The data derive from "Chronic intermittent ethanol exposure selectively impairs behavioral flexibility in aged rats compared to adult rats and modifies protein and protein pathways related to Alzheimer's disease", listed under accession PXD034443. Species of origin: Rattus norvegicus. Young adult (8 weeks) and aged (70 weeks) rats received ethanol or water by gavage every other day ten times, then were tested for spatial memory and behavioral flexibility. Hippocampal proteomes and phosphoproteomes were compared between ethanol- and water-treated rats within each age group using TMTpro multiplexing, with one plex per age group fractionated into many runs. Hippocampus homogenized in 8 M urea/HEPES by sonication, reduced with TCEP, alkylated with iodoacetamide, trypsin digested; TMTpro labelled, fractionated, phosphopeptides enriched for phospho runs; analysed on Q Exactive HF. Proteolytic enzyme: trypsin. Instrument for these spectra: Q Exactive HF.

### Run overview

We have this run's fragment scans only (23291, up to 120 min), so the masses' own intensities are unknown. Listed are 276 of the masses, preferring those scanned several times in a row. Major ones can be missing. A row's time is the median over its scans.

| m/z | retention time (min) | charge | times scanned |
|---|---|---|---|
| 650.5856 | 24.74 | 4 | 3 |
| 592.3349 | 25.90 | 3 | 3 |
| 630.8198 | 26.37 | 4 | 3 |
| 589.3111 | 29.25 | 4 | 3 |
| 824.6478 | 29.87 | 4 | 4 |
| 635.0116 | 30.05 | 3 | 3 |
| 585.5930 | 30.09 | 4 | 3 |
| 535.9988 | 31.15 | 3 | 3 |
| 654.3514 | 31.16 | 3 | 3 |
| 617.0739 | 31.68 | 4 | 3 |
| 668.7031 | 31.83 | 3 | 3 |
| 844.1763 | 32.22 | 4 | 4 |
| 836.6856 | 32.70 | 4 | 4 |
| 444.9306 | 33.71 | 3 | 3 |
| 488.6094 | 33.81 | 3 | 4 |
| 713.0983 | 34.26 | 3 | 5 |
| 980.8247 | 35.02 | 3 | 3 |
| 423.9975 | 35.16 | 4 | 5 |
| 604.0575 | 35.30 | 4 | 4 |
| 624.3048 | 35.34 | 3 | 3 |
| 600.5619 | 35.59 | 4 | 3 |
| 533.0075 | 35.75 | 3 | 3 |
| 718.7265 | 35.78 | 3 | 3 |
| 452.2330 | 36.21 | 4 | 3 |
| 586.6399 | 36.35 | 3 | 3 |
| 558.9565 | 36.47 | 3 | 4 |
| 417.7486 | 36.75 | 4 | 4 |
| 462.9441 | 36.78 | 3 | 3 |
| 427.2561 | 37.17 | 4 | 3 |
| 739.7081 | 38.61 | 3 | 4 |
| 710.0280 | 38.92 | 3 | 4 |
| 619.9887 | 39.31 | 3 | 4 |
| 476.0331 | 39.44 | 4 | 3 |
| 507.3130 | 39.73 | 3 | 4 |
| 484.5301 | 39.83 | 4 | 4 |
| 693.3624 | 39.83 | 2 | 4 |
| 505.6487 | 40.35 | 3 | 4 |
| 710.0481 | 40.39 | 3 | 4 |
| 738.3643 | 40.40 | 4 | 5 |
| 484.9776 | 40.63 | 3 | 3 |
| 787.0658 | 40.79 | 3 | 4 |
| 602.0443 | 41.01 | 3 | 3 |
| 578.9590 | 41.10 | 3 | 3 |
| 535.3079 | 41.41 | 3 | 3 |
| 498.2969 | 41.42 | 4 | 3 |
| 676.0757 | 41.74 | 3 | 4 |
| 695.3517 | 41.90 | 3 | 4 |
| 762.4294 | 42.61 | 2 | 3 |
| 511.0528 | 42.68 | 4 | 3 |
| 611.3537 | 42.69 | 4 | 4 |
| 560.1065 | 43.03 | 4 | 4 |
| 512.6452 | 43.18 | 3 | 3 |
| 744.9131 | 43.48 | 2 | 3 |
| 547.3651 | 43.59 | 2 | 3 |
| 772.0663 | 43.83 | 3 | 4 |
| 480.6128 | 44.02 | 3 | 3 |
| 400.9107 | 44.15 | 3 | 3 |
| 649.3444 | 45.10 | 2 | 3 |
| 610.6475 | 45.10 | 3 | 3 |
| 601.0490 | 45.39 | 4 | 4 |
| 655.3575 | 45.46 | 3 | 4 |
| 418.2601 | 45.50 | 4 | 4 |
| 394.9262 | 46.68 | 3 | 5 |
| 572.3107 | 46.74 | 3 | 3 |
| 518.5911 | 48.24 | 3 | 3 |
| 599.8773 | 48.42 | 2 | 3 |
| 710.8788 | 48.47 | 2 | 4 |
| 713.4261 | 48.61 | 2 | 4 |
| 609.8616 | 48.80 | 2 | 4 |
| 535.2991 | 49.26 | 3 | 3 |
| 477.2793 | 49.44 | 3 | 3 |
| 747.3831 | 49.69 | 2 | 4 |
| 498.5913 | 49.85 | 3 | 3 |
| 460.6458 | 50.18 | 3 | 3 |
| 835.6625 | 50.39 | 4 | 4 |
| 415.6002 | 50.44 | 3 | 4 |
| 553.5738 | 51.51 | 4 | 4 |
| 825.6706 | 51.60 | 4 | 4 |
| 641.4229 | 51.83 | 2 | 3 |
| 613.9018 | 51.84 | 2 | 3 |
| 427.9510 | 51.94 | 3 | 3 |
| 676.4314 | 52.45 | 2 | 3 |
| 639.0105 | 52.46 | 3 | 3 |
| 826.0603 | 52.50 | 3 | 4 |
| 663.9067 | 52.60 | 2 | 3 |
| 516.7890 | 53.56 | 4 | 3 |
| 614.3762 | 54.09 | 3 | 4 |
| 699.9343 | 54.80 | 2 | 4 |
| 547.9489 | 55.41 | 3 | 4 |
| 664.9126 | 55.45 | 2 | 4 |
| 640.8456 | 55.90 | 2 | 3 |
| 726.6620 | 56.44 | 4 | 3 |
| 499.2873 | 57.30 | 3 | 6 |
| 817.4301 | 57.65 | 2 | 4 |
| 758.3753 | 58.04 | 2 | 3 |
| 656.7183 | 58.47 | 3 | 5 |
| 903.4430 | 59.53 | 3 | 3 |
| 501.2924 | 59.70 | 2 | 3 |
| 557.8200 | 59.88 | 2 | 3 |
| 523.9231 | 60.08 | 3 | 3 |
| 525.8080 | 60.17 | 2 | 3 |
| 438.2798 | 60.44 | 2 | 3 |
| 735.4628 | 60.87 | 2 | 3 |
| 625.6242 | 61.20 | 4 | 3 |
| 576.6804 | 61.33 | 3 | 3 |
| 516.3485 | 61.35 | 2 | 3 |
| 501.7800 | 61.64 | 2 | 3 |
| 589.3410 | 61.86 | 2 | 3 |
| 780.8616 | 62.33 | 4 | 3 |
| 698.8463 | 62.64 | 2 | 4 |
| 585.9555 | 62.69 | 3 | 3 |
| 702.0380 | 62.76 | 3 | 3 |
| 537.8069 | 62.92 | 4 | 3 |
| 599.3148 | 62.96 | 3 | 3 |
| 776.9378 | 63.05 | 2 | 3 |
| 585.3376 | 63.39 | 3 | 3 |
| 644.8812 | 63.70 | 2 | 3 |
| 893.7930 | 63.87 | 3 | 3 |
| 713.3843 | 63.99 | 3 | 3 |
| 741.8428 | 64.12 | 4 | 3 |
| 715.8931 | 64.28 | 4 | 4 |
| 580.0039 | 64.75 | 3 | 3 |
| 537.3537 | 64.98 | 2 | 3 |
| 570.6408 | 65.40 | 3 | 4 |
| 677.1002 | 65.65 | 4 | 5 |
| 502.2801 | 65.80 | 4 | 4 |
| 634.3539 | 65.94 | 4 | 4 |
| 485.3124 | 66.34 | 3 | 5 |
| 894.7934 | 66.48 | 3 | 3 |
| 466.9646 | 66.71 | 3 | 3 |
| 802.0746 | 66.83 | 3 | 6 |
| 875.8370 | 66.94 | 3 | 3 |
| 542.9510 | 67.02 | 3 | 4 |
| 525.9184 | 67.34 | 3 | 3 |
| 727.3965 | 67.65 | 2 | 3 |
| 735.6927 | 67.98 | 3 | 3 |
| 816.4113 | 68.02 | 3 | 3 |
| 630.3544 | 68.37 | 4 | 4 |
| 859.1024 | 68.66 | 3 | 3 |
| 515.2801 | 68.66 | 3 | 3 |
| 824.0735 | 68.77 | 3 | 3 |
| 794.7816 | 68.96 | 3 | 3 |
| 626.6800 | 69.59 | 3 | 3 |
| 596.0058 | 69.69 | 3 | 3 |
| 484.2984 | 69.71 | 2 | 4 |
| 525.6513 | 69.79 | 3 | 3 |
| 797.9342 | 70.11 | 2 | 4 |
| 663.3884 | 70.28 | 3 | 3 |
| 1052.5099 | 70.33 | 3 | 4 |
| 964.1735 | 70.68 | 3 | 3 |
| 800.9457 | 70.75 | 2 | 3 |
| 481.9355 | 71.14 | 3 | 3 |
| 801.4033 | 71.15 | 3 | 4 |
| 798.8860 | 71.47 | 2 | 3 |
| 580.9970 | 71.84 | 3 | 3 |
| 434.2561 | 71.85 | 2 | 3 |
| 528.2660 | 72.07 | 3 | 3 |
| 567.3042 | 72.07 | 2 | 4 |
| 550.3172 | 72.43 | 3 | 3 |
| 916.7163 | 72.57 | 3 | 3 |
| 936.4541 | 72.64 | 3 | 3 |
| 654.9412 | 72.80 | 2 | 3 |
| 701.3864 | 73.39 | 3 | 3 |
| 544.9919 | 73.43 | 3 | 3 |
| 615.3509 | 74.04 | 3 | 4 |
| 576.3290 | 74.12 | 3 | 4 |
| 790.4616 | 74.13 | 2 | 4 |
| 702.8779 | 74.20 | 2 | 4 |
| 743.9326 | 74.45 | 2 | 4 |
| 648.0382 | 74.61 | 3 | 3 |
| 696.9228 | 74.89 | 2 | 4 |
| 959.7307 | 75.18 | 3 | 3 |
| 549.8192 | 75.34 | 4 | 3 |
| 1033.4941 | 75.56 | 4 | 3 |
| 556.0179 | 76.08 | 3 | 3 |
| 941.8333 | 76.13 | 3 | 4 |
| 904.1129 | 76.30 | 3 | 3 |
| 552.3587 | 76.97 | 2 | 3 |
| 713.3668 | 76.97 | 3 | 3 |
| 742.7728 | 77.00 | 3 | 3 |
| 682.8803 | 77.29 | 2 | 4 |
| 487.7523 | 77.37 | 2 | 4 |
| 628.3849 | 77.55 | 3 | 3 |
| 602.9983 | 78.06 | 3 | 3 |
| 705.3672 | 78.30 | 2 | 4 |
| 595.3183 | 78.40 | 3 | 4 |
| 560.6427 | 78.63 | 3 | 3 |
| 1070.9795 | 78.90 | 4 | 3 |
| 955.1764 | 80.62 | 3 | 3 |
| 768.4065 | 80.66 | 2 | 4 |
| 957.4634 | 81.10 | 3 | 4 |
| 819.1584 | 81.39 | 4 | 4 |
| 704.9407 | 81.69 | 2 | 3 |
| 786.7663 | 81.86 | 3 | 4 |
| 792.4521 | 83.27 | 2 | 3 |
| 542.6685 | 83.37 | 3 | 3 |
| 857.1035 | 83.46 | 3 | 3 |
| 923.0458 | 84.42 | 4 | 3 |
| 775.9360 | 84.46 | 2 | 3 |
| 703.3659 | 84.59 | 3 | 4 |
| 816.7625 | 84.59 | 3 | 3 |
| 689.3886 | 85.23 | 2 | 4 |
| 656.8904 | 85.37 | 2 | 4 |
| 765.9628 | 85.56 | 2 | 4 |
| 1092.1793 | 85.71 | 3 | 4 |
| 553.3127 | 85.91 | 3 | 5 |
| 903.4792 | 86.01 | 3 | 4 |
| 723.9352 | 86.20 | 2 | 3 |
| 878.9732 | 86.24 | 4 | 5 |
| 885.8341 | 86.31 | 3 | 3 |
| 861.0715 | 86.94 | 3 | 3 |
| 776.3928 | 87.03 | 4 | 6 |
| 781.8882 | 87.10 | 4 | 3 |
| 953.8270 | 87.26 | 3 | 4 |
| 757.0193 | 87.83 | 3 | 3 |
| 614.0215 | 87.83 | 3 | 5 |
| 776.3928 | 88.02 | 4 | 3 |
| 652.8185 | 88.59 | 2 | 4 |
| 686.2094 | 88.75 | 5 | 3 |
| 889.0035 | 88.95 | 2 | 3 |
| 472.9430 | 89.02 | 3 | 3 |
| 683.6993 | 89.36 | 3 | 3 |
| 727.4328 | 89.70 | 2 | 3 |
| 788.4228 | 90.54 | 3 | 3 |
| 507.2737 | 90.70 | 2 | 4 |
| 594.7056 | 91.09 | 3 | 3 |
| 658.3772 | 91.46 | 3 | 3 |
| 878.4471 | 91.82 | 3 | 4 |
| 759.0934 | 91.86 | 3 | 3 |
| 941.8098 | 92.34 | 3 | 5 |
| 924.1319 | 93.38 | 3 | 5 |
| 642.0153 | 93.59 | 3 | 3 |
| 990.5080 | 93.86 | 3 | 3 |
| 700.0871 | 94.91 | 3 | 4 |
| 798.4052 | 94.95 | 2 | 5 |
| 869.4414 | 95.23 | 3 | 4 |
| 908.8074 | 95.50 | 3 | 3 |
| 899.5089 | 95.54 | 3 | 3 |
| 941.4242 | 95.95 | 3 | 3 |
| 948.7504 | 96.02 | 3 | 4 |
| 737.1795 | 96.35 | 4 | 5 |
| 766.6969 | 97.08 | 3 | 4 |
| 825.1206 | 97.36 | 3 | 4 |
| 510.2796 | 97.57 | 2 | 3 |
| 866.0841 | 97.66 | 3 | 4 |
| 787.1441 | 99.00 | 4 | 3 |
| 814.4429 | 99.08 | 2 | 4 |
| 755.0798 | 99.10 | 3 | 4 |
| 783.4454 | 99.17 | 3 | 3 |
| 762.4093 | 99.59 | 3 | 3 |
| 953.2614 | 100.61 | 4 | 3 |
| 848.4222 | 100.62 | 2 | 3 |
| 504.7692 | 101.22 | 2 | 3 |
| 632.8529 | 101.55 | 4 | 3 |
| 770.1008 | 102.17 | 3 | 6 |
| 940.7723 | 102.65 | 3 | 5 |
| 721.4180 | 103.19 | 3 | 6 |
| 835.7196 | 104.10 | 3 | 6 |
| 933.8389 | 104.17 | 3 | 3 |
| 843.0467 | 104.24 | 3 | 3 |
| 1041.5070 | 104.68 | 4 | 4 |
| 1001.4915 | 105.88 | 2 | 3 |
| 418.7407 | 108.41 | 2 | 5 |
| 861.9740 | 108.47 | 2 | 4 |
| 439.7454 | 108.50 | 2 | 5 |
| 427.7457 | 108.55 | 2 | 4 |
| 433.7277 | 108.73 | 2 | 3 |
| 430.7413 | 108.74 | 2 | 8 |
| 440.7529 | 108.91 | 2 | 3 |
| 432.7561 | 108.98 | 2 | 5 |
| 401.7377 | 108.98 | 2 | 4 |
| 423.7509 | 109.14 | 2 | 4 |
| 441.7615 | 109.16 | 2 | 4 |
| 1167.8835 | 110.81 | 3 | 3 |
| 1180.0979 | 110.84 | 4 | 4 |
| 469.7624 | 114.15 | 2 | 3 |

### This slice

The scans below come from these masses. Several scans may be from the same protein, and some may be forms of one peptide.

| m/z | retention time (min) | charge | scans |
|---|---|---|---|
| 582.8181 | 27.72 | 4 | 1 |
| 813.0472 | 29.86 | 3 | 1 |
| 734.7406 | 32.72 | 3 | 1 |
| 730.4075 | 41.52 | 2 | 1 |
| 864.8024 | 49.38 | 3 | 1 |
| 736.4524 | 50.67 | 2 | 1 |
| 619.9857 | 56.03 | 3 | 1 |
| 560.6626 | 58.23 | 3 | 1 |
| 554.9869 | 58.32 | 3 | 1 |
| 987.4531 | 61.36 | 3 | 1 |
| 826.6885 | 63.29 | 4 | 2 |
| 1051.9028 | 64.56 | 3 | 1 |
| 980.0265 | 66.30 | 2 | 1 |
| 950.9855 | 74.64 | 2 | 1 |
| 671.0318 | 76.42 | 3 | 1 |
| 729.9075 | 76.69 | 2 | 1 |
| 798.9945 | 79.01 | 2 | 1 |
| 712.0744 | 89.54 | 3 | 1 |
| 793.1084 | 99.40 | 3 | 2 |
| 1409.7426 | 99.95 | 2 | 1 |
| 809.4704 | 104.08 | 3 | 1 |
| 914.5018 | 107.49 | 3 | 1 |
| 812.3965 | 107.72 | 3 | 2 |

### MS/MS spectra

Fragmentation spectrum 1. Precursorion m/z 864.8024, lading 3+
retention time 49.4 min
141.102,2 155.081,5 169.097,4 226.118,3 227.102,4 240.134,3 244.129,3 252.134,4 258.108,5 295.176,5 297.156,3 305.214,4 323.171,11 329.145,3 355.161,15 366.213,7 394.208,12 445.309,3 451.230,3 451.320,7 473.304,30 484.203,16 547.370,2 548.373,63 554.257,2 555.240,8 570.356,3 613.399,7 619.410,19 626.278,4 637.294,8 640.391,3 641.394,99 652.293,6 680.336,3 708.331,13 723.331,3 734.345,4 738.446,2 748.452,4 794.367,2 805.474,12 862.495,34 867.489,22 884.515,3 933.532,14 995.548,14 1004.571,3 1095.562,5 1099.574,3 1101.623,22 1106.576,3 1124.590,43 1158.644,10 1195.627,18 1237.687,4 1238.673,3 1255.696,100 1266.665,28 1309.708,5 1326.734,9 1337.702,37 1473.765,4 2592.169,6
Peak identities: 451.320 (y1) | 548.373 (y2) | 619.410 (y3) | 748.452 (y4) | 805.474 (y5) | 862.495 (y6) | 933.532 (y7) | 1004.571 (y8) | 1101.623 (y9) | 1158.644 (y10) | 1255.696 (y11) | 1326.734 (y12) | 473.304 (b2) | 570.356 (b3) | 641.394 (b4) | 738.446 (b5) | 867.489 (b6) | 995.548 (b7) | 1124.590 (b8) | 1195.627 (b9) | 1266.665 (b10) | 1337.702 (b11) | 366.213 (y4-NH3²⁺) | 1237.687 (y11-H2O) | 1238.673 (y11-NH3) | 1309.708 (y12-NH3) | 1106.576 (b8-H2O) | 1473.765 (b13-H2O) | 445.309 (a2) | 613.399 (a4) | 141.102 (int AP-CO) | 155.081 (int PG) | 169.097 (int AP) | 226.118 (int APG) | 227.102 (int PE) | 240.134 (int APA) | 252.134 (int PGP) | 258.108 (int EQ) | 297.156 (int AAPG) | 323.171 (int APGP) | 329.145 (int QEA) | 355.161 (int PEQ) | 394.208 (int PGPAA) | 451.230 (int PGPAAG) | 484.203 (int PEQE) | 555.240 (int PEQEA) | 626.278 (int PEQEAA) | 652.293 (int PAPEQE) | 305.214 (tag ion)
Candidates:
#1 (tmtpro)-PAPAPEQEAAAPGPAAGGEAPK(tmtpro) [99%]

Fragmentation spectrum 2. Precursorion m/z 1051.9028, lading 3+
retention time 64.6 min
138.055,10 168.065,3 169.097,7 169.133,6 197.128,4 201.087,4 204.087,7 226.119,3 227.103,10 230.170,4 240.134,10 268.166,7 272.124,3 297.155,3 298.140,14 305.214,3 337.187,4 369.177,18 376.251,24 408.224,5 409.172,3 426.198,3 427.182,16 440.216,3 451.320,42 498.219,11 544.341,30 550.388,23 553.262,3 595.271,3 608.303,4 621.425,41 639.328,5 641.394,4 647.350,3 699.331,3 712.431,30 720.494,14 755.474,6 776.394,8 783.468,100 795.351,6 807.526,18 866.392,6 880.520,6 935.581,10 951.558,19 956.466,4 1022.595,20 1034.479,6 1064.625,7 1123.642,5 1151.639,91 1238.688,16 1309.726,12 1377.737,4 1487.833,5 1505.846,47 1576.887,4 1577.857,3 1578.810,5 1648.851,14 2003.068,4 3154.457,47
Peak identities: 451.320 (y1) | 550.388 (y2) | 621.425 (y3) | 720.494 (y4) | 807.526 (y5) | 935.581 (y6) | 1064.625 (y7) | 1238.688 (y9) | 1309.726 (y10) | 1505.846 (y12) | 1576.887 (y13) | 376.251 (b1) | 544.341 (b3) | 641.394 (b4) | 712.431 (b5) | 783.468 (b6) | 880.520 (b7) | 951.558 (b8) | 1022.595 (b9) | 1151.639 (b10) | 1377.737 (b12) | 1648.851 (b15) | 1487.833 (y12-H2O) | 755.474 (a6) | 1123.642 (a10) | 169.097 (int PA) | 169.133 (int PV-CO) | 197.128 (int PV) | 201.087 (int AE) | 227.103 (int EP) | 240.134 (int APA) | 268.166 (int APV) | 272.124 (int AAE) | 298.140 (int AEP) | 337.187 (int PAPA) | 369.177 (int PAAE) | 408.224 (int PAPAA) | 427.182 (int AEPQ(deam)) | 498.219 (int PQ(deam)AEA) | 595.271 (int PAAEPQ(deam)) | 305.214 (tag ion)
Candidates:
#1 (tmtpro)-APAPAAPAAEPQ(deam)AEAPVASSEQSVAVK(tmtpro) [95%]

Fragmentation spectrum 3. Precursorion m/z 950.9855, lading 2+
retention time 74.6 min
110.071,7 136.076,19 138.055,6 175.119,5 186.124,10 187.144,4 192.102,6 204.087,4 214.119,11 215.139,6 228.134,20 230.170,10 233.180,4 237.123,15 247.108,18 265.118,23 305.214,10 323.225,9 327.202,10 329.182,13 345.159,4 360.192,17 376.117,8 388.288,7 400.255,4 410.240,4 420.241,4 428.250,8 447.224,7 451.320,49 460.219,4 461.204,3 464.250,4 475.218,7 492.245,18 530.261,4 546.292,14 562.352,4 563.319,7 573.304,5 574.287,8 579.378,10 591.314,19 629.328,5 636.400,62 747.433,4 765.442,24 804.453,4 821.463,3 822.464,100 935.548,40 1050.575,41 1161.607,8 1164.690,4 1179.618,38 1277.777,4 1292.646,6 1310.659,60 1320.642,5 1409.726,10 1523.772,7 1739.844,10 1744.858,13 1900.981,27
Peak identities: 451.320 (y1) | 579.378 (y2) | 636.400 (y3) | 765.442 (y4) | 822.464 (y5) | 935.548 (y6) | 1050.575 (y7) | 1179.618 (y8) | 1310.659 (y9) | 1409.726 (y10) | 1523.772 (y11) | 265.118 (b2) | 492.245 (b4) | 591.314 (b5) | 562.352 (y2-NH3) | 747.433 (y4-H2O) | 804.453 (y5-H2O) | 1161.607 (y8-H2O) | 1292.646 (y9-H2O) | 247.108 (b2-H2O) | 360.192 (b3-H2O) | 475.218 (b4-NH3) | 573.304 (b5-H2O) | 574.287 (b5-NH3) | 237.123 (a2) | 464.250 (a4) | 563.319 (a5) | 186.124 (int NV-CO) | 187.144 (int TL-CO) | 214.119 (int NV) | 215.139 (int TL) | 228.134 (int LN) | 327.202 (int LNV) | 329.182 (int TLN) | 345.159 (int NVM) | 376.117 (int MED) | 428.250 (int TLNV) | 136.076 (imm Y) | 305.214 (tag ion)
Candidates:
#1 YTLNVMEDLGEGQK(tmtpro) [99%]

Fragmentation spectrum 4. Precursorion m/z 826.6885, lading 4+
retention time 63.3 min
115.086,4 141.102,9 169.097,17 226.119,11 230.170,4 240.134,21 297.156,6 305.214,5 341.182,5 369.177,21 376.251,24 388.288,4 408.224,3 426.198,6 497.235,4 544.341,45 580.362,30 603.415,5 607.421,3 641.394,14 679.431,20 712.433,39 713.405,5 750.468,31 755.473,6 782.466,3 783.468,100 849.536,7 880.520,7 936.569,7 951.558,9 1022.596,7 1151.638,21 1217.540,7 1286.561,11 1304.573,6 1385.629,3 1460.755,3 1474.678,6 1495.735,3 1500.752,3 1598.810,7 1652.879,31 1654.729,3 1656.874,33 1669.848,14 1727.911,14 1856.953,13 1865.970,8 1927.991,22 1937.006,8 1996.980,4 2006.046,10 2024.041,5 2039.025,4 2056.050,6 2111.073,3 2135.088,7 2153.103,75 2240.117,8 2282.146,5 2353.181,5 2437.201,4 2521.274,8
Relative to scan 2, this peptide measures about 150.04 Da heavier. Recurring here: that scan's b3, b4, b5, b6, b7, b8, b9 and b10.
Peak identities: 580.362 (y2) | 679.431 (y3) | 750.468 (y4) | 849.536 (y5) | 936.569 (y6) | 1856.953 (y15) | 1927.991 (y16) | 2056.050 (y17) | 2153.103 (y18) | 2282.146 (y19) | 2353.181 (y20) | 2521.274 (y22) | 376.251 (b1) | 544.341 (b3) | 641.394 (b4) | 712.433 (b5) | 783.468 (b6) | 880.520 (b7) | 951.558 (b8) | 1022.596 (b9) | 1151.638 (b10) | 1598.810 (b14) | 1669.848 (b15) | 1865.970 (b17) | 1937.006 (b18) | 2024.041 (b19) | 2111.073 (b20) | 2240.117 (b21) | 2039.025 (y17-NH3) | 2135.088 (y18-H2O) | 2437.201 (b23-H2O) | 755.473 (a6) | 141.102 (int PA-CO) | 169.097 (int PA) | 226.119 (int PQ) | 240.134 (int APA) | 297.156 (int PQA) | 369.177 (int PAAE) | 408.224 (int PAPAA) | 426.198 (int AEPQ) | 603.415 (int AVK(tmtpro)) | 305.214 (tag ion)
Candidates:
#1 (tmtpro)-APAPAAPAAEPQAEAPVASSEQSVAVK(tmtpro)E plus a sodium ion in place of a proton (+21.982 Da), site not determined [90%]

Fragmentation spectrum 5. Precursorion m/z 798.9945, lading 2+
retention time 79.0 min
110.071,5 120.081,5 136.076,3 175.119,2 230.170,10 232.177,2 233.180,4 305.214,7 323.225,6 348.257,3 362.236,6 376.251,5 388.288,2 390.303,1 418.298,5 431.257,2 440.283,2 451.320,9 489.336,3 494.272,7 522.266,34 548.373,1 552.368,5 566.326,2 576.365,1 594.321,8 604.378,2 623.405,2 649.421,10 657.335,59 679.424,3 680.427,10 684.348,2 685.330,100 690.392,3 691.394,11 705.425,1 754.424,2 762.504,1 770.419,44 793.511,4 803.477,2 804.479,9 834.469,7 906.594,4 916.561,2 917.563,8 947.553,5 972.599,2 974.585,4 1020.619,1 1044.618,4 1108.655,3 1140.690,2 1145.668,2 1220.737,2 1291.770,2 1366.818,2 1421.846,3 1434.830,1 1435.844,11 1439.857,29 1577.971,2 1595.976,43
Peak identities: 451.320 (y1) | 552.368 (y2) | 623.405 (y3) | 680.427 (y4) | 793.511 (y5) | 906.594 (y6) | 1108.655 (y8) | 376.251 (b1) | 489.336 (b2) | 576.365 (b3) | 691.394 (b4) | 804.479 (b5) | 917.563 (b6) | 974.585 (b7) | 348.257 (a1) | 548.373 (a3) | 305.214 (tag ion)
Candidates:
#1 (tmtpro)-ALSDLIGATK(tmtpro) [99%]

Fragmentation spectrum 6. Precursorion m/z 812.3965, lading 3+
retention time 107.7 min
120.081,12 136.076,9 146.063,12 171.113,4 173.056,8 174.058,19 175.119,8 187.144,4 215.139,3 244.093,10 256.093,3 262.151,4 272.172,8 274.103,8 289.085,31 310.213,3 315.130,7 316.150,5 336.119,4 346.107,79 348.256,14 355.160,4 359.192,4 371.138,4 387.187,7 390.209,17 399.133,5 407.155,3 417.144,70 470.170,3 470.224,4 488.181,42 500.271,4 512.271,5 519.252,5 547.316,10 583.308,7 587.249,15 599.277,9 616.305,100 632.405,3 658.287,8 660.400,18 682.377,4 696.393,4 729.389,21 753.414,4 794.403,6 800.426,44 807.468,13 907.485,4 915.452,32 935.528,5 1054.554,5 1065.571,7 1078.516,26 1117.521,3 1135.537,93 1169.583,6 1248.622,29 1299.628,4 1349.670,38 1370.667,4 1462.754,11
Peak identities: 175.119 (y1) | 262.151 (y2) | 390.209 (y4) | 519.252 (y5) | 616.305 (y6) | 729.389 (y7) | 800.426 (y8) | 915.452 (y9) | 1078.516 (y10) | 1135.537 (y11) | 1248.622 (y12) | 1349.670 (y13) | 1462.754 (y14) | 174.058 (b1) | 289.085 (b2) | 346.107 (b3) | 417.144 (b4) | 488.181 (b5) | 587.249 (b6) | 658.287 (b7) | 599.277 (y6-NH3) | 1117.521 (y11-H2O) | 399.133 (b4-H2O) | 470.170 (b5-H2O) | 146.063 (a1) | 171.113 (int AV) | 173.056 (int DG) | 187.144 (int LT-CO) | 215.139 (int LT) | 244.093 (int DGA) | 256.093 (int ASD-H2O) | 274.103 (int ASD) | 315.130 (int DGAA) | 316.150 (int SDL) | 336.119 (int GYD) | 355.160 (int PEGA) | 387.187 (int ASDL) | 407.155 (int GYDA) | 136.076 (imm Y)
Candidates:
#1 (ac)-MDGAAVASDLLTLGYDALPEGASR [99%]

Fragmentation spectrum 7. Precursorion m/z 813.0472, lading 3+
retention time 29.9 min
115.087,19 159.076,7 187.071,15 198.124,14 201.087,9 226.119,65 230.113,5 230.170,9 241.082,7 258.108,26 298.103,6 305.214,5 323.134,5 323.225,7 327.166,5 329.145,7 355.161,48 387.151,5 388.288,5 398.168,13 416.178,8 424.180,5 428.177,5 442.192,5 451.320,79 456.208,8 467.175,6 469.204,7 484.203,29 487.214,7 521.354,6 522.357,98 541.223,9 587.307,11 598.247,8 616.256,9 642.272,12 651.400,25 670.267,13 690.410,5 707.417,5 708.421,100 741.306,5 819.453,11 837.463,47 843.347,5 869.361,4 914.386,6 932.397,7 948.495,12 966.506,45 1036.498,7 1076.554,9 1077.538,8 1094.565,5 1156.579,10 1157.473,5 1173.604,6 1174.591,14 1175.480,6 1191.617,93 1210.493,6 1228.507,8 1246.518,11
Peak identities: 451.320 (y1) | 522.357 (y2) | 651.400 (y3) | 708.421 (y4) | 837.463 (y5) | 966.506 (y6) | 1094.565 (y7) | 1191.617 (y8) | 258.108 (b3) | 329.145 (b4) | 416.178 (b5) | 487.214 (b6) | 616.256 (b7) | 932.397 (b11) | 1175.480 (b14) | 1246.518 (b15) | 690.410 (y4-H2O) | 819.453 (y5-H2O) | 948.495 (y6-H2O) | 1076.554 (y7-H2O) | 1077.538 (y7-NH3) | 1173.604 (y8-H2O) | 1174.591 (y8-NH3) | 587.307 (y8-H2O²⁺) | 398.168 (b5-H2O) | 469.204 (b6-H2O) | 598.247 (b7-H2O) | 843.347 (b10-H2O) | 914.386 (b11-H2O) | 1157.473 (b14-H2O) | 1228.507 (b15-H2O) | 230.113 (a3) | 159.076 (int AS) | 187.071 (int GE) | 198.124 (int PQ-CO) | 201.087 (int EA) | 226.119 (int PQ) | 355.161 (int PQE) | 387.151 (int QEE) | 484.203 (int PQEE) | 541.223 (int PQEEG) | 670.267 (int PQEEGE) | 305.214 (tag ion)
Candidates:
#1 AGEASAESTGAADGAPQEEGEAK(tmtpro) [99%]

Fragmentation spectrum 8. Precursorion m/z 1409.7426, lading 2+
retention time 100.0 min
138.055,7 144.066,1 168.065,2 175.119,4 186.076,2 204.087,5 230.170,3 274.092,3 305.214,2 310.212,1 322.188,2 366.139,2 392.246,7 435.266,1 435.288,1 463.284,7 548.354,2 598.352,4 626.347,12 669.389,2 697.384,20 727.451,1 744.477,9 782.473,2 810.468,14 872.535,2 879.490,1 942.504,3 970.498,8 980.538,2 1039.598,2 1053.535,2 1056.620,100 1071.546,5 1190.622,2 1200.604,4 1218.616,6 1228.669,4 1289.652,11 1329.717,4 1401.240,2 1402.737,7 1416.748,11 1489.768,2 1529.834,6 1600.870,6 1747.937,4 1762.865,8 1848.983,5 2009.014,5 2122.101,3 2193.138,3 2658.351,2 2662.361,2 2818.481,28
Peak identities: 175.119 (y1) | 322.188 (y2) | 435.266 (y3) | 548.354 (y4) | 744.477 (y6) | 872.535 (y7) | 1056.620 (y9) | 1228.669 (y11) | 1329.717 (y12) | 1416.748 (y13) | 1529.834 (y14) | 1600.870 (y15) | 1747.937 (y16) | 1848.983 (y17) | 2009.014 (y18) | 2122.101 (y19) | 2193.138 (y20) | 392.246 (b1) | 463.284 (b2) | 626.347 (b3) | 697.384 (b4) | 810.468 (b5) | 970.498 (b6) | 1071.546 (b7) | 1218.616 (b8) | 1289.652 (b9) | 1402.737 (b10) | 1489.768 (b11) | 1762.865 (b14) | 727.451 (y6-NH3) | 1039.598 (y9-NH3) | 1053.535 (b7-H2O) | 1200.604 (b8-H2O) | 435.288 (a2) | 598.352 (a3) | 669.389 (a4) | 782.473 (a5) | 942.504 (a6) | 1190.622 (a8) | 1401.240 (precursor-NH3²⁺) | 2818.481 (precursor) | 310.212 (int PVL) | 305.214 (tag ion)
Candidates:
#1 (tmtpro)-SAYALC(cam)TFALSTGDPSQPVLLFR [99%]

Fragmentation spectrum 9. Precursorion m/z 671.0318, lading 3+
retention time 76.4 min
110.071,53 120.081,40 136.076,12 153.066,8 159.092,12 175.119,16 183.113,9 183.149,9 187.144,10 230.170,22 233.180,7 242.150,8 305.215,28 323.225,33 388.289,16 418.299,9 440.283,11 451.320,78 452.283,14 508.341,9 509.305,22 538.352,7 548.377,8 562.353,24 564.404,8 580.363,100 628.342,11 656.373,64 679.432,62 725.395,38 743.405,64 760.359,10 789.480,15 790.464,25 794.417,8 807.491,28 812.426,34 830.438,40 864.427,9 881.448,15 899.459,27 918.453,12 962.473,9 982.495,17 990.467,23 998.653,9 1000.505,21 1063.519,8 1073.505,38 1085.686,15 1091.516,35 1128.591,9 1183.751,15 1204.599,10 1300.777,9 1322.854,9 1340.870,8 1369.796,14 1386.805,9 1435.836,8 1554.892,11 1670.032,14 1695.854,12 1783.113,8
Peak identities: 451.320 (y1) | 580.363 (y2) | 679.432 (y3) | 807.491 (y4) | 452.283 (b1) | 509.305 (b2) | 656.373 (b3) | 743.405 (b4) | 830.438 (b5) | 990.467 (b6) | 1091.516 (b7) | 1204.599 (b8) | 562.353 (y2-H2O) | 789.480 (y4-H2O) | 790.464 (y4-NH3) | 725.395 (b4-H2O) | 812.426 (b5-H2O) | 1073.505 (b7-H2O) | 962.473 (a6) | 1063.519 (a7) | 242.150 (int LQ) | 120.081 (imm F) | 305.215 (tag ion)
Candidates:
#1 (tmtpro)-FGFSSC(cam)TLQVEK(tmtpro) [99%]

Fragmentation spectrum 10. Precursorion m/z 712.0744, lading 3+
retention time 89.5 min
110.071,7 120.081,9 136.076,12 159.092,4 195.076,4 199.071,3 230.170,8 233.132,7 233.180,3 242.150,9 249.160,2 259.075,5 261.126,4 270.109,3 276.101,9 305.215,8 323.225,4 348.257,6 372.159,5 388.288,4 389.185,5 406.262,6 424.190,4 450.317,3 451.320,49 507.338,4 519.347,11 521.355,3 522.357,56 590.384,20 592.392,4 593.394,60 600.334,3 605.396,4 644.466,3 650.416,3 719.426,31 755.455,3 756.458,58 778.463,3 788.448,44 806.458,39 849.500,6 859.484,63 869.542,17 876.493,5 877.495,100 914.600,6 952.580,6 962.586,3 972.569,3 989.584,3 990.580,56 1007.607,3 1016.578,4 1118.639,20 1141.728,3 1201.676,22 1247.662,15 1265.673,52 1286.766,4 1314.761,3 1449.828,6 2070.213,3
Peak identities: 451.320 (y1) | 522.357 (y2) | 593.394 (y3) | 756.458 (y4) | 869.542 (y5) | 1016.578 (y6) | 406.262 (b1) | 519.347 (b2) | 590.384 (b3) | 719.426 (b4) | 806.458 (b5) | 877.495 (b6) | 990.580 (b7) | 1118.639 (b8) | 1265.673 (b9) | 952.580 (y6-CH4SO) | 788.448 (b5-H2O) | 859.484 (b6-H2O) | 972.569 (b7-H2O) | 1201.676 (b9-CH4SO) | 1247.662 (b9-H2O) | 1314.761 (b10-CH4SO) | 778.463 (a5) | 849.500 (a6) | 962.586 (a7) | 233.132 (int M(ox)L-CO) | 242.150 (int LQ) | 261.126 (int M(ox)L) | 276.101 (int QM(ox)) | 389.185 (int LQM(ox)) | 424.190 (int M(ox)LY) | 136.076 (imm Y) | 305.215 (tag ion)
Candidates:
#1 (tmtpro)-TLAESALQM(ox)LYAAK(tmtpro) [99%]

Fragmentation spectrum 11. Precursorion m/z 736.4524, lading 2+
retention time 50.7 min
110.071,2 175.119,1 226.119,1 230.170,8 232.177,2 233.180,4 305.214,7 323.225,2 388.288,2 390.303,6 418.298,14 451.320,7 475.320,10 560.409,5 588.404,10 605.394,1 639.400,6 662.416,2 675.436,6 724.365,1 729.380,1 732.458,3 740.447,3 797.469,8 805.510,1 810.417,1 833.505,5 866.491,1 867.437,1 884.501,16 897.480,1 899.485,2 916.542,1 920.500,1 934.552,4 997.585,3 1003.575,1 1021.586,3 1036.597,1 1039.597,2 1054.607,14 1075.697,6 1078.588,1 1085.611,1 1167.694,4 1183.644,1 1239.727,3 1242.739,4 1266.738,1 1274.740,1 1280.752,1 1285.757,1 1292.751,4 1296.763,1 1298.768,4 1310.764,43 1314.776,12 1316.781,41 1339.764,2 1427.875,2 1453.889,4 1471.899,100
Peak identities: 451.320 (y1) | 639.400 (y3) | 740.447 (y4) | 797.469 (y5) | 884.501 (y6) | 997.585 (y7) | 1054.607 (y8) | 418.298 (b1) | 475.320 (b2) | 588.404 (b3) | 675.436 (b4) | 732.458 (b5) | 833.505 (b6) | 934.552 (b7) | 1021.586 (b8) | 866.491 (y6-H2O) | 1036.597 (y8-H2O) | 916.542 (b7-H2O) | 1003.575 (b8-H2O) | 390.303 (a1) | 560.409 (a3) | 805.510 (a6) | 1471.899 (precursor) | 305.214 (tag ion)
Candidates:
#1 (tmtpro)-LGISGTTSK(tmtpro) [99%]

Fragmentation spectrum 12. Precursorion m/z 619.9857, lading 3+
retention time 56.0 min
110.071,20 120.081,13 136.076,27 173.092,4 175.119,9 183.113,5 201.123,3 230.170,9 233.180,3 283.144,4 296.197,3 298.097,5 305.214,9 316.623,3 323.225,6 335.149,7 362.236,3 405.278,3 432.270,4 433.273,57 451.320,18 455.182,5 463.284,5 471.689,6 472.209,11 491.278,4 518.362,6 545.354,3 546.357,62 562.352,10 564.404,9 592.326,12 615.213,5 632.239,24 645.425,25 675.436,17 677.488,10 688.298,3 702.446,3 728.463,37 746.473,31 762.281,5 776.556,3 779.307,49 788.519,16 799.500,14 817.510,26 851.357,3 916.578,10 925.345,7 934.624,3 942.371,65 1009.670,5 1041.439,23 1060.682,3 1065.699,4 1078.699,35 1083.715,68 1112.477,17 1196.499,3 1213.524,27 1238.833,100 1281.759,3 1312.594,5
Peak identities: 175.119 (y1) | 335.149 (y2) | 472.209 (y3) | 632.239 (y4) | 316.623 (y4²⁺) | 779.307 (y5) | 942.371 (y6) | 471.689 (y6²⁺) | 1041.439 (y7) | 1112.477 (y8) | 1213.524 (y9) | 1312.594 (y10) | 433.273 (b1) | 546.357 (b2) | 645.425 (b3) | 746.473 (b4) | 817.510 (b5) | 916.578 (b6) | 455.182 (y3-NH3) | 615.213 (y4-NH3) | 762.281 (y5-NH3) | 925.345 (y6-NH3) | 1196.499 (y9-NH3) | 728.463 (b4-H2O) | 799.500 (b5-H2O) | 405.278 (a1) | 518.362 (a2) | 173.092 (int TA) | 183.113 (int VT-H2O) | 201.123 (int VT) | 298.097 (int C(cam)H) | 110.071 (imm H) | 120.081 (imm F) | 136.076 (imm Y) | 305.214 (tag ion)
Candidates:
#1 (tmtpro)-QIVTAVYFC(cam)HC(cam)R [99%]

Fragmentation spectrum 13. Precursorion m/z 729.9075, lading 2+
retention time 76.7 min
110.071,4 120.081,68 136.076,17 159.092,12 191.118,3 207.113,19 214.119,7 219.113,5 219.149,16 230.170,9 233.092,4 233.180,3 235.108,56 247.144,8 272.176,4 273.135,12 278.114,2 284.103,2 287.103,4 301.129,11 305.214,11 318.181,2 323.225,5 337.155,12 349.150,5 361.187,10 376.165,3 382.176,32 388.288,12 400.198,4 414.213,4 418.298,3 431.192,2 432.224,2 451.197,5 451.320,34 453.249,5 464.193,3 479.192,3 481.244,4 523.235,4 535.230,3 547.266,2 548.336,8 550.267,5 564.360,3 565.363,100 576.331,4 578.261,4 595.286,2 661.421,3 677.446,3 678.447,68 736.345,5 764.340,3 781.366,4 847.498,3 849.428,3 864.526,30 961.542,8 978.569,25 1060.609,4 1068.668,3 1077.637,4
Peak identities: 451.320 (y1) | 565.363 (y2) | 678.447 (y3) | 864.526 (y4) | 978.569 (y5) | 1077.637 (y6) | 235.108 (b2) | 382.176 (b3) | 481.244 (b4) | 595.286 (b5) | 781.366 (b6) | 548.336 (y2-NH3) | 661.421 (y3-NH3) | 847.498 (y4-NH3) | 961.542 (y5-NH3) | 1060.609 (y6-NH3) | 578.261 (b5-NH3) | 764.340 (b6-NH3) | 207.113 (a2) | 453.249 (a4) | 191.118 (int AF-CO) | 214.119 (int VN) | 219.113 (int AF) | 219.149 (int FV-CO) | 247.144 (int FV) | 273.135 (int NW-CO) | 301.129 (int NW) | 318.181 (int AFV) | 361.187 (int FVN) | 400.198 (int VNW) | 414.213 (int NWI) | 432.224 (int AFVN) | 547.266 (int FVNW) | 120.081 (imm F) | 136.076 (imm Y) | 159.092 (imm W) | 305.214 (tag ion)
Candidates:
#1 YAFVNWINK(tmtpro) [99%]

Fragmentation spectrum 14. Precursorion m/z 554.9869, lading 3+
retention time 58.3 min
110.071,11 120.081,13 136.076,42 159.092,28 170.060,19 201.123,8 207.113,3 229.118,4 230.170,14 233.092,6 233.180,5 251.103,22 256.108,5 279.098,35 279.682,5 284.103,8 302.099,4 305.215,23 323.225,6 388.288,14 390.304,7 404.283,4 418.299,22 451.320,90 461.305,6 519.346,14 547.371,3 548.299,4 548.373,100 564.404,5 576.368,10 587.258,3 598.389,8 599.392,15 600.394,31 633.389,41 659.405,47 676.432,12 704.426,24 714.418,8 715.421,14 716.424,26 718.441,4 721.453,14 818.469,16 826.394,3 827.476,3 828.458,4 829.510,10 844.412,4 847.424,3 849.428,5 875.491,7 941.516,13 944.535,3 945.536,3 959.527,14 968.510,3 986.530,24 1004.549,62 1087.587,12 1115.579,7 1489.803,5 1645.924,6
Peak identities: 451.320 (y1) | 548.373 (y2) | 659.405 (y3) | 959.527 (y5) | 1087.587 (y7) | 418.299 (b1) | 519.346 (b2) | 576.368 (b3) | 633.389 (b4) | 704.426 (b5) | 818.469 (b6) | 1004.549 (b7) | 1115.579 (b8) | 827.476 (y4-H2O) | 828.458 (y4-NH3) | 986.530 (b7-H2O) | 390.304 (a1) | 676.432 (a5) | 159.092 (imm W) | 305.215 (tag ion)
Candidates:
#1 (tmtpro)-LTGGANWQ(-nh3)PK(tmtpro) [70%]

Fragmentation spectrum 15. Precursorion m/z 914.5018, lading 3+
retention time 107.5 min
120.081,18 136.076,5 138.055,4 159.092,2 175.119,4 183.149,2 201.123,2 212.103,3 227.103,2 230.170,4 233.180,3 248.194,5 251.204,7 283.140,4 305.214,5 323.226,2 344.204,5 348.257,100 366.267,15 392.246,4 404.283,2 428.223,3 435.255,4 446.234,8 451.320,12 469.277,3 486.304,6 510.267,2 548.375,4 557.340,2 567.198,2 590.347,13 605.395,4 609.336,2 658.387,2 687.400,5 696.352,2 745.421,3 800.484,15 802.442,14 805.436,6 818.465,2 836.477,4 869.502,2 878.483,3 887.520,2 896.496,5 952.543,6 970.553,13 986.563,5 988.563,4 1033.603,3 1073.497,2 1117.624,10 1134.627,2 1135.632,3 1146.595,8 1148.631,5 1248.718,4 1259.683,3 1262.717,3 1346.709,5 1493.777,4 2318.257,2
Peak identities: 175.119 (y1) | 486.304 (y4) | 557.340 (y5) | 658.387 (y6) | 745.421 (y7) | 802.442 (y8) | 986.563 (y10) | 1146.595 (y11) | 1259.683 (y12) | 1346.709 (y13) | 1493.777 (y14) | 404.283 (b1) | 590.347 (b3) | 687.400 (b4) | 800.484 (b5) | 887.520 (b6) | 988.563 (b7) | 1135.632 (b8) | 1248.718 (b9) | 469.277 (y4-NH3) | 869.502 (b6-H2O) | 970.553 (b7-H2O) | 1117.624 (b8-H2O) | 120.081 (imm F) | 305.214 (tag ion)
Candidates:
#1 (tmtpro)-VADPISTFLFSIC(cam)ALGSTAPTLR [99%]

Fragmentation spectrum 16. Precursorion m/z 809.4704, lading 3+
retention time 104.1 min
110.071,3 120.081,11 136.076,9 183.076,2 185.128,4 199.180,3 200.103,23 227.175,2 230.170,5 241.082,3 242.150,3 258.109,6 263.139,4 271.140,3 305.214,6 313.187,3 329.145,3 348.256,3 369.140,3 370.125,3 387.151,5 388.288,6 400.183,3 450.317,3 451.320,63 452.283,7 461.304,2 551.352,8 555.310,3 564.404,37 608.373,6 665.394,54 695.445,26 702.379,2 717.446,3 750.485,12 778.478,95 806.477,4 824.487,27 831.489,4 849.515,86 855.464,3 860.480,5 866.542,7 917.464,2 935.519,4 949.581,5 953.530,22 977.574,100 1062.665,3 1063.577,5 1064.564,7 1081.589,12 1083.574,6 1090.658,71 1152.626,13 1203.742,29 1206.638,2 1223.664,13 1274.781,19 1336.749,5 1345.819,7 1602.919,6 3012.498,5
Peak identities: 451.320 (y1) | 564.404 (y2) | 695.445 (y3) | 824.487 (y4) | 953.530 (y5) | 1081.589 (y6) | 1152.626 (y7) | 1223.664 (y8) | 1336.749 (y9) | 452.283 (b1) | 551.352 (b2) | 608.373 (b3) | 665.394 (b4) | 778.478 (b5) | 849.515 (b6) | 977.574 (b7) | 1090.658 (b8) | 1203.742 (b9) | 1274.781 (b10) | 1345.819 (b11) | 1602.919 (b13) | 806.477 (y4-H2O) | 935.519 (y5-H2O) | 1063.577 (y6-H2O) | 1064.564 (y6-NH3) | 1206.638 (y8-NH3) | 750.485 (a5) | 949.581 (a7) | 1062.665 (a8) | 185.128 (int IA) | 199.180 (int II-CO) | 200.103 (int AQ) | 227.175 (int II) | 242.150 (int QI) | 258.109 (int QE) | 271.140 (int AAQ) | 313.187 (int IAQ) | 329.145 (int AQE) | 369.140 (int QEE-H2O) | 387.151 (int QEE) | 400.183 (int AAQE) | 120.081 (imm F) | 305.214 (tag ion)
Candidates:
#1 (tmtpro)-FVGGIAQIIAAQEEMLK(tmtpro) [99%]

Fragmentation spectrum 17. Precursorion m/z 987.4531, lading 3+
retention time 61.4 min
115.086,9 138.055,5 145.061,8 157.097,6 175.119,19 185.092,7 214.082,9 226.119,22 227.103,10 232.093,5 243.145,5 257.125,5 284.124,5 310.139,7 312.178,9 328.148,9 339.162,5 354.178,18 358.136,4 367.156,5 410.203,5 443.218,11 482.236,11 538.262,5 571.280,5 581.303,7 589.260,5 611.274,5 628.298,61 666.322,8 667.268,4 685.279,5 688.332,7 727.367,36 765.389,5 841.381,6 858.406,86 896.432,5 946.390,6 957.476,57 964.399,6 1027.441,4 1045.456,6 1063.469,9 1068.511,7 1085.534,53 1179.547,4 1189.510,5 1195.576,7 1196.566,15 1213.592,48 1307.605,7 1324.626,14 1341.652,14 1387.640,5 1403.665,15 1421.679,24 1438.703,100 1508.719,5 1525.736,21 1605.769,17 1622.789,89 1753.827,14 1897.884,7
Peak identities: 175.119 (y1) | 312.178 (y2) | 443.218 (y3) | 571.280 (y4) | 628.298 (y5) | 727.367 (y6) | 858.406 (y7) | 957.476 (y8) | 1085.534 (y9) | 1213.592 (y10) | 1341.652 (y11) | 1438.703 (y12) | 1525.736 (y13) | 1622.789 (y14) | 1753.827 (y15) | 1897.884 (y17) | 145.061 (b2) | 232.093 (b3) | 964.399 (b10) | 1063.469 (b11) | 611.274 (y5-NH3) | 841.381 (y7-NH3) | 1068.511 (y9-NH3) | 1196.566 (y10-NH3) | 1324.626 (y11-NH3) | 1421.679 (y12-NH3) | 1508.719 (y13-NH3) | 1605.769 (y14-NH3) | 214.082 (b3-H2O) | 358.136 (b5-H2O) | 685.279 (b8-H2O) | 946.390 (b10-H2O) | 1045.456 (b11-H2O) | 1189.510 (b13-H2O) | 157.097 (int VG) | 185.092 (int PS) | 226.119 (int PQ) | 227.103 (int PE) | 257.125 (int QQ) | 284.124 (int GPE) | 310.139 (int PET-H2O) | 328.148 (int PET) | 354.178 (int PQQ) | 410.203 (int PSPQ) | 482.236 (int PQQQ) | 538.262 (int PSPQQ) | 581.303 (int PQQQV) | 589.260 (int PETFN) | 666.322 (int PSPQQQ) | 688.332 (int PETFNV)
Candidates:
#1 SGSSGPETFNVGSMPSPQQQVMVGQMHR [99%]

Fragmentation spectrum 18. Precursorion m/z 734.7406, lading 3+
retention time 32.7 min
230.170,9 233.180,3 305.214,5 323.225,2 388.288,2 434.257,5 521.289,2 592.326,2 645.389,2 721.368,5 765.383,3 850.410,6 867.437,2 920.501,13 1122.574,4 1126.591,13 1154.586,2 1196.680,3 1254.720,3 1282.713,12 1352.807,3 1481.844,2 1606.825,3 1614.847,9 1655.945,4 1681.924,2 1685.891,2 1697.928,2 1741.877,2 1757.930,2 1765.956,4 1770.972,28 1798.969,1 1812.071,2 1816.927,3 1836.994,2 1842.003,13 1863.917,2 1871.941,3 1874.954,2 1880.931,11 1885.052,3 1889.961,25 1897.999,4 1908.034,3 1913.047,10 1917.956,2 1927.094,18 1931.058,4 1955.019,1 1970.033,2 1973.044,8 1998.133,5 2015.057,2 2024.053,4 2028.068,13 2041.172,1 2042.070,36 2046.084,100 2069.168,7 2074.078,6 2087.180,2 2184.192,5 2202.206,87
Peak identities: 920.501 (y6) | 1352.807 (y7) | 1481.844 (y8) | 1681.924 (y10) | 434.257 (b1) | 521.289 (b2) | 592.326 (b3) | 721.368 (b4) | 850.410 (b5) | 1282.713 (b6) | 1812.071 (b8) | 1927.094 (b9) | 1998.133 (b10) | 2069.168 (b11) | 1254.720 (a6) | 2041.172 (a11) | 2202.206 (precursor) | 305.214 (tag ion)
Candidates:
#1 (tmtpro)-ESAEEK(tmtpro)PK(tmtpro)DAAD [99%]

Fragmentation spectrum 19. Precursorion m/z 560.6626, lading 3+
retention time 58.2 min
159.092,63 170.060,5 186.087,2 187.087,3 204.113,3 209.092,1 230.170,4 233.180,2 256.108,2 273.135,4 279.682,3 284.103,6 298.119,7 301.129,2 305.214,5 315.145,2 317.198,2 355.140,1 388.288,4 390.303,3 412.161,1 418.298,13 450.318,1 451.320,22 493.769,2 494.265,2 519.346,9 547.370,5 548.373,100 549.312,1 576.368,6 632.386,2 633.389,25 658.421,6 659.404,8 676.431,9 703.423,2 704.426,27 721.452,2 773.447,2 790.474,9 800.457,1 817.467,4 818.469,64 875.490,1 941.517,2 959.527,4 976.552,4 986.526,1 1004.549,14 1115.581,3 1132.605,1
Peak identities: 451.320 (y1) | 548.373 (y2) | 676.431 (y3) | 976.552 (y5) | 418.298 (b1) | 519.346 (b2) | 576.368 (b3) | 633.389 (b4) | 704.426 (b5) | 818.469 (b6) | 1004.549 (b7) | 1132.605 (b8) | 658.421 (y3-H2O) | 659.404 (y3-NH3) | 959.527 (y5-NH3) | 800.457 (b6-H2O) | 1115.581 (b8-NH3) | 390.303 (a1) | 790.474 (a6) | 186.087 (int AN) | 273.135 (int NW-CO) | 301.129 (int NW) | 315.145 (int WQ) | 159.092 (imm W) | 305.214 (tag ion)
Candidates:
#1 (tmtpro)-LTGGANWQPK(tmtpro) [99%]

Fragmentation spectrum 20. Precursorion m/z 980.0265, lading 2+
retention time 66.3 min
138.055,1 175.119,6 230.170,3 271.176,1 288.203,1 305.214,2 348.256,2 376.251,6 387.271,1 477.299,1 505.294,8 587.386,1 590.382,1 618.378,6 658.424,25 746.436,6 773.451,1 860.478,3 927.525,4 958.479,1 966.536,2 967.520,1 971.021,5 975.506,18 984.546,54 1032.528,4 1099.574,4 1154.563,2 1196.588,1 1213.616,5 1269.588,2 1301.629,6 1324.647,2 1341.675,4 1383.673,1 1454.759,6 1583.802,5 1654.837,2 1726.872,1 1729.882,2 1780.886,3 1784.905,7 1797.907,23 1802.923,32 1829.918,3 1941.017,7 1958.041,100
Peak identities: 175.119 (y1) | 288.203 (y2) | 387.271 (y3) | 587.386 (y5) | 658.424 (y6) | 773.451 (y7) | 927.525 (y9) | 984.546 (y10) | 1099.574 (y11) | 1213.616 (y12) | 1341.675 (y13) | 1454.759 (y14) | 1583.802 (y15) | 376.251 (b1) | 505.294 (b2) | 618.378 (b3) | 746.436 (b4) | 860.478 (b5) | 975.506 (b6) | 1032.528 (b7) | 1301.629 (b10) | 271.176 (y2-NH3) | 966.536 (y10-H2O) | 967.520 (y10-NH3) | 1196.588 (y12-NH3) | 1324.647 (y13-NH3) | 958.479 (b6-NH3) | 1654.837 (b14-NH3) | 348.256 (a1) | 477.299 (a2) | 590.382 (a3) | 971.021 (precursor-H2O²⁺) | 305.214 (tag ion)
Candidates:
#1 (tmtpro)-AELQNDGPGDASLVLR [99%]

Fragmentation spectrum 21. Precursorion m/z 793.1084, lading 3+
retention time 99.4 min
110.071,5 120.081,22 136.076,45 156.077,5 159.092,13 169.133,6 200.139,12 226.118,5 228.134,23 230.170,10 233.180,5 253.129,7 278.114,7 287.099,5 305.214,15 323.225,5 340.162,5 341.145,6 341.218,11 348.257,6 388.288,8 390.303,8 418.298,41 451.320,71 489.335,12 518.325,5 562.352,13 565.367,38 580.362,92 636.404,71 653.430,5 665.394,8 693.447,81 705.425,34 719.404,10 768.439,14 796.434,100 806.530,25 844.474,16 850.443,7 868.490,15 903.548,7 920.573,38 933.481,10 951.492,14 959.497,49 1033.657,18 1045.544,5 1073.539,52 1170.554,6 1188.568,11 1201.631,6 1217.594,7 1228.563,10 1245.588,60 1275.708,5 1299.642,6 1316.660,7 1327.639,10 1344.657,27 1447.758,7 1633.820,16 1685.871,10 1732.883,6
Peak identities: 451.320 (y1) | 580.362 (y2) | 693.447 (y3) | 806.530 (y4) | 920.573 (y5) | 1033.657 (y6) | 418.298 (b1) | 565.367 (b2) | 636.404 (b3) | 796.434 (b4) | 959.497 (b5) | 1073.539 (b6) | 1188.568 (b7) | 1245.588 (b8) | 1344.657 (b9) | 562.352 (y2-H2O) | 903.548 (y5-NH3) | 1170.554 (b7-H2O) | 1228.563 (b8-NH3) | 1327.639 (b9-NH3) | 390.303 (a1) | 768.439 (a4) | 1045.544 (a6) | 1217.594 (a8) | 1316.660 (a9) | 200.139 (int IN-CO) | 228.134 (int IN) | 278.114 (int YN) | 287.099 (int NDG) | 341.218 (int INL) | 120.081 (imm F) | 136.076 (imm Y) | 305.214 (tag ion)
Candidates:
#1 (tmtpro)-LFAC(cam)YNDGVINLLEK(tmtpro) [99%]

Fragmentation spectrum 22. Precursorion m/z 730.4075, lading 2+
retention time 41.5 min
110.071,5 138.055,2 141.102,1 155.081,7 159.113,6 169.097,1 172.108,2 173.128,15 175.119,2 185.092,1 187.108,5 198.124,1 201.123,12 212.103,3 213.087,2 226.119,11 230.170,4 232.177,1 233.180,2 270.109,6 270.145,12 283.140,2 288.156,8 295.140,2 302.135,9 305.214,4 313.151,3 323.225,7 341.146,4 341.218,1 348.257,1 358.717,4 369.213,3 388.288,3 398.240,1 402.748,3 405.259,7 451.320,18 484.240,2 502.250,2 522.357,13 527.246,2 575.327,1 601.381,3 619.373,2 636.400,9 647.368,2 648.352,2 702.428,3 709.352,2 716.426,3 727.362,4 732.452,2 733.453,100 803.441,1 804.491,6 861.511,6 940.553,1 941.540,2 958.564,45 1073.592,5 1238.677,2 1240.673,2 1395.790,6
Peak identities: 451.320 (y1) | 522.357 (y2) | 636.400 (y3) | 733.453 (y4) | 804.491 (y5) | 861.511 (y6) | 958.564 (y7) | 1073.592 (y8) | 201.123 (b2) | 288.156 (b3) | 502.250 (b5) | 727.362 (b8) | 619.373 (y3-NH3) | 716.426 (y4-NH3) | 941.540 (y7-NH3) | 270.145 (b3-H2O) | 369.213 (b4-H2O) | 484.240 (b5-H2O) | 709.352 (b8-H2O) | 173.128 (a2) | 141.102 (int AP-CO) | 155.081 (int PG) | 159.113 (int SV-CO) | 169.097 (int AP) | 185.092 (int DP-CO) | 187.108 (int SV) | 212.103 (int PN) | 213.087 (int DP) | 226.119 (int PGA) | 270.109 (int DPG) | 283.140 (int APN) | 302.135 (int SVD) | 341.146 (int DPGA) | 305.214 (tag ion)
Candidates:
#1 SLSVDPGAPNAK(tmtpro) [99%]

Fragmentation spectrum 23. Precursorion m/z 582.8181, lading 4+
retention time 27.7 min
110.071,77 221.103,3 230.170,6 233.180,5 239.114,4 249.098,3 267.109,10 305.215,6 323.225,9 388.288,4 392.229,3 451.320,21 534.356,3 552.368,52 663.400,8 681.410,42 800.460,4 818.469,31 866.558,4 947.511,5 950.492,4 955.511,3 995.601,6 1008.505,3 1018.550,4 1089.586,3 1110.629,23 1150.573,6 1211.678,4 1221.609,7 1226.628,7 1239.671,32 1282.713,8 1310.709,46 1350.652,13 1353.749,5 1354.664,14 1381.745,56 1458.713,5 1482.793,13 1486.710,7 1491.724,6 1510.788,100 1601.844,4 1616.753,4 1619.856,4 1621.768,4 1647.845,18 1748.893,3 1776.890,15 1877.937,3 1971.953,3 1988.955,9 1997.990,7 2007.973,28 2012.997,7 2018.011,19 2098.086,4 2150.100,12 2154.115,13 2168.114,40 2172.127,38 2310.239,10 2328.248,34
Peak identities: 451.320 (y1) | 552.368 (y2) | 681.410 (y3) | 818.469 (y4) | 947.511 (y5) | 1018.550 (y6) | 1089.586 (y7) | 866.558 (b2) | 995.601 (b3) | 1110.629 (b4) | 1239.671 (b5) | 1310.709 (b6) | 1381.745 (b7) | 1510.788 (b8) | 1647.845 (b9) | 1776.890 (b10) | 1877.937 (b11) | 534.356 (y2-H2O) | 663.400 (y3-H2O) | 800.460 (y4-H2O) | 1211.678 (a5) | 1282.713 (a6) | 1353.749 (a7) | 1482.793 (a8) | 1619.856 (a9) | 1748.893 (a10) | 2328.248 (precursor) | 239.114 (int EH-CO) | 249.098 (int EH-H2O) | 267.109 (int EH) | 110.071 (imm H) | 305.215 (tag ion)
Candidates:
#1 (tmtpro)-K(tmtpro)EEN(deam)EAAEHETK(tmtpro) [99%]

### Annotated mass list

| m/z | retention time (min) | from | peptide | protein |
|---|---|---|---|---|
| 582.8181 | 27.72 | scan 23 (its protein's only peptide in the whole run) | (tmtpro)-K(tmtpro)EEN(deam)EAAEHETK(tmtpro) | Slc43a3 (rests on one peptide) |
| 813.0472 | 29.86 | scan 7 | AGEASAESTGAADGAPQEEGEAK(tmtpro) | Basp1 |
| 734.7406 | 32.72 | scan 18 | (tmtpro)-ESAEEK(tmtpro)PK(tmtpro)DAAD | Basp1 |
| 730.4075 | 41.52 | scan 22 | SLSVDPGAPNAK(tmtpro) | Tln2 |
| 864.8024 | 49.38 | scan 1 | (tmtpro)-PAPAPEQEAAAPGPAAGGEAPK(tmtpro) | Basp1 |
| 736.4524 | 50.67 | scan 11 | (tmtpro)-LGISGTTSK(tmtpro) | Snap91 |
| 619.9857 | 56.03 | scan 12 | (tmtpro)-QIVTAVYFC(cam)HC(cam)R | Sik3 |
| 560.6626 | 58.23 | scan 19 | (tmtpro)-LTGGANWQPK(tmtpro) | Snap91 |
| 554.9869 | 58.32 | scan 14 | (tmtpro)-LTGGANWQ(-nh3)PK(tmtpro) (uncertain) | Snap91, if the peptide is right |
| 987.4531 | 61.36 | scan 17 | SGSSGPETFNVGSMPSPQQQVMVGQMHR | Tln2 |
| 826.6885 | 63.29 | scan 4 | (tmtpro)-APAPAAPAAEPQAEAPVASSEQSVAVK(tmtpro)E and a sodium ion in place of a proton (+21.982 Da), position not fixed by the fragments | Basp1 |
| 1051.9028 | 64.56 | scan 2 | (tmtpro)-APAPAAPAAEPQ(deam)AEAPVASSEQSVAVK(tmtpro) | Basp1 |
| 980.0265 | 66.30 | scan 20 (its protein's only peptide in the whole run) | (tmtpro)-AELQNDGPGDASLVLR | Hapln4 (rests on one peptide) |
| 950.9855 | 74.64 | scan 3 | YTLNVMEDLGEGQK(tmtpro) | Pls3 |
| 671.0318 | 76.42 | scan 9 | (tmtpro)-FGFSSC(cam)TLQVEK(tmtpro) | Slc30a3 |
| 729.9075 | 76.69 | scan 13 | YAFVNWINK(tmtpro) | Pls3 |
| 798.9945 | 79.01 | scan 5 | (tmtpro)-ALSDLIGATK(tmtpro) | Tln2 |
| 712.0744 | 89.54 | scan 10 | (tmtpro)-TLAESALQM(ox)LYAAK(tmtpro) | Tln2 |
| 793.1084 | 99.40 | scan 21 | (tmtpro)-LFAC(cam)YNDGVINLLEK(tmtpro) | Snap91 |
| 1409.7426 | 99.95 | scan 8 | (tmtpro)-SAYALC(cam)TFALSTGDPSQPVLLFR | Itpa |
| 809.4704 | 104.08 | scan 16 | (tmtpro)-FVGGIAQIIAAQEEMLK(tmtpro) | Tln2 |
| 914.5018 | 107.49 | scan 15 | (tmtpro)-VADPISTFLFSIC(cam)ALGSTAPTLR | Slc30a3 |
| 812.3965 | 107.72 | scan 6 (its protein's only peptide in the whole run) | (ac)-MDGAAVASDLLTLGYDALPEGASR | Fam98c (rests on one peptide) |

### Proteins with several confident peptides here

- Scans 1, 2, 4, 7 and 18: 5 peptides of Brain acid soluble protein 1 (Basp1, Q05175). These scans cover residues 53-64, 101-145 and 193-220 of its 220 residues.
- Scans 3 and 13: 2 peptides of Plastin-3 (Pls3, Q63598). These scans cover residues 127-135 and 505-518 of its 630 residues.
- Scans 5, 10, 16, 17 and 22: 5 peptides of Talin 2 (Tln2, D3ZA84). These scans cover residues 460-487, 1325-1336, 1771-1784, 2093-2102 and 2511-2527 of its 2559 residues.
- Scans 9 and 15: 2 peptides of Probable proton-coupled zinc antiporter SLC30A3 (Slc30a3, Q6QIX3). These scans cover residues 264-286 and 360-371 of its 388 residues.
- Scans 11, 19 and 21: 3 peptides of Clathrin coat assembly protein AP180 (Snap91, Q05140). These scans cover residues 207-221, 780-788 and 801-810 of its 915 residues. Scan 14 may belong here too.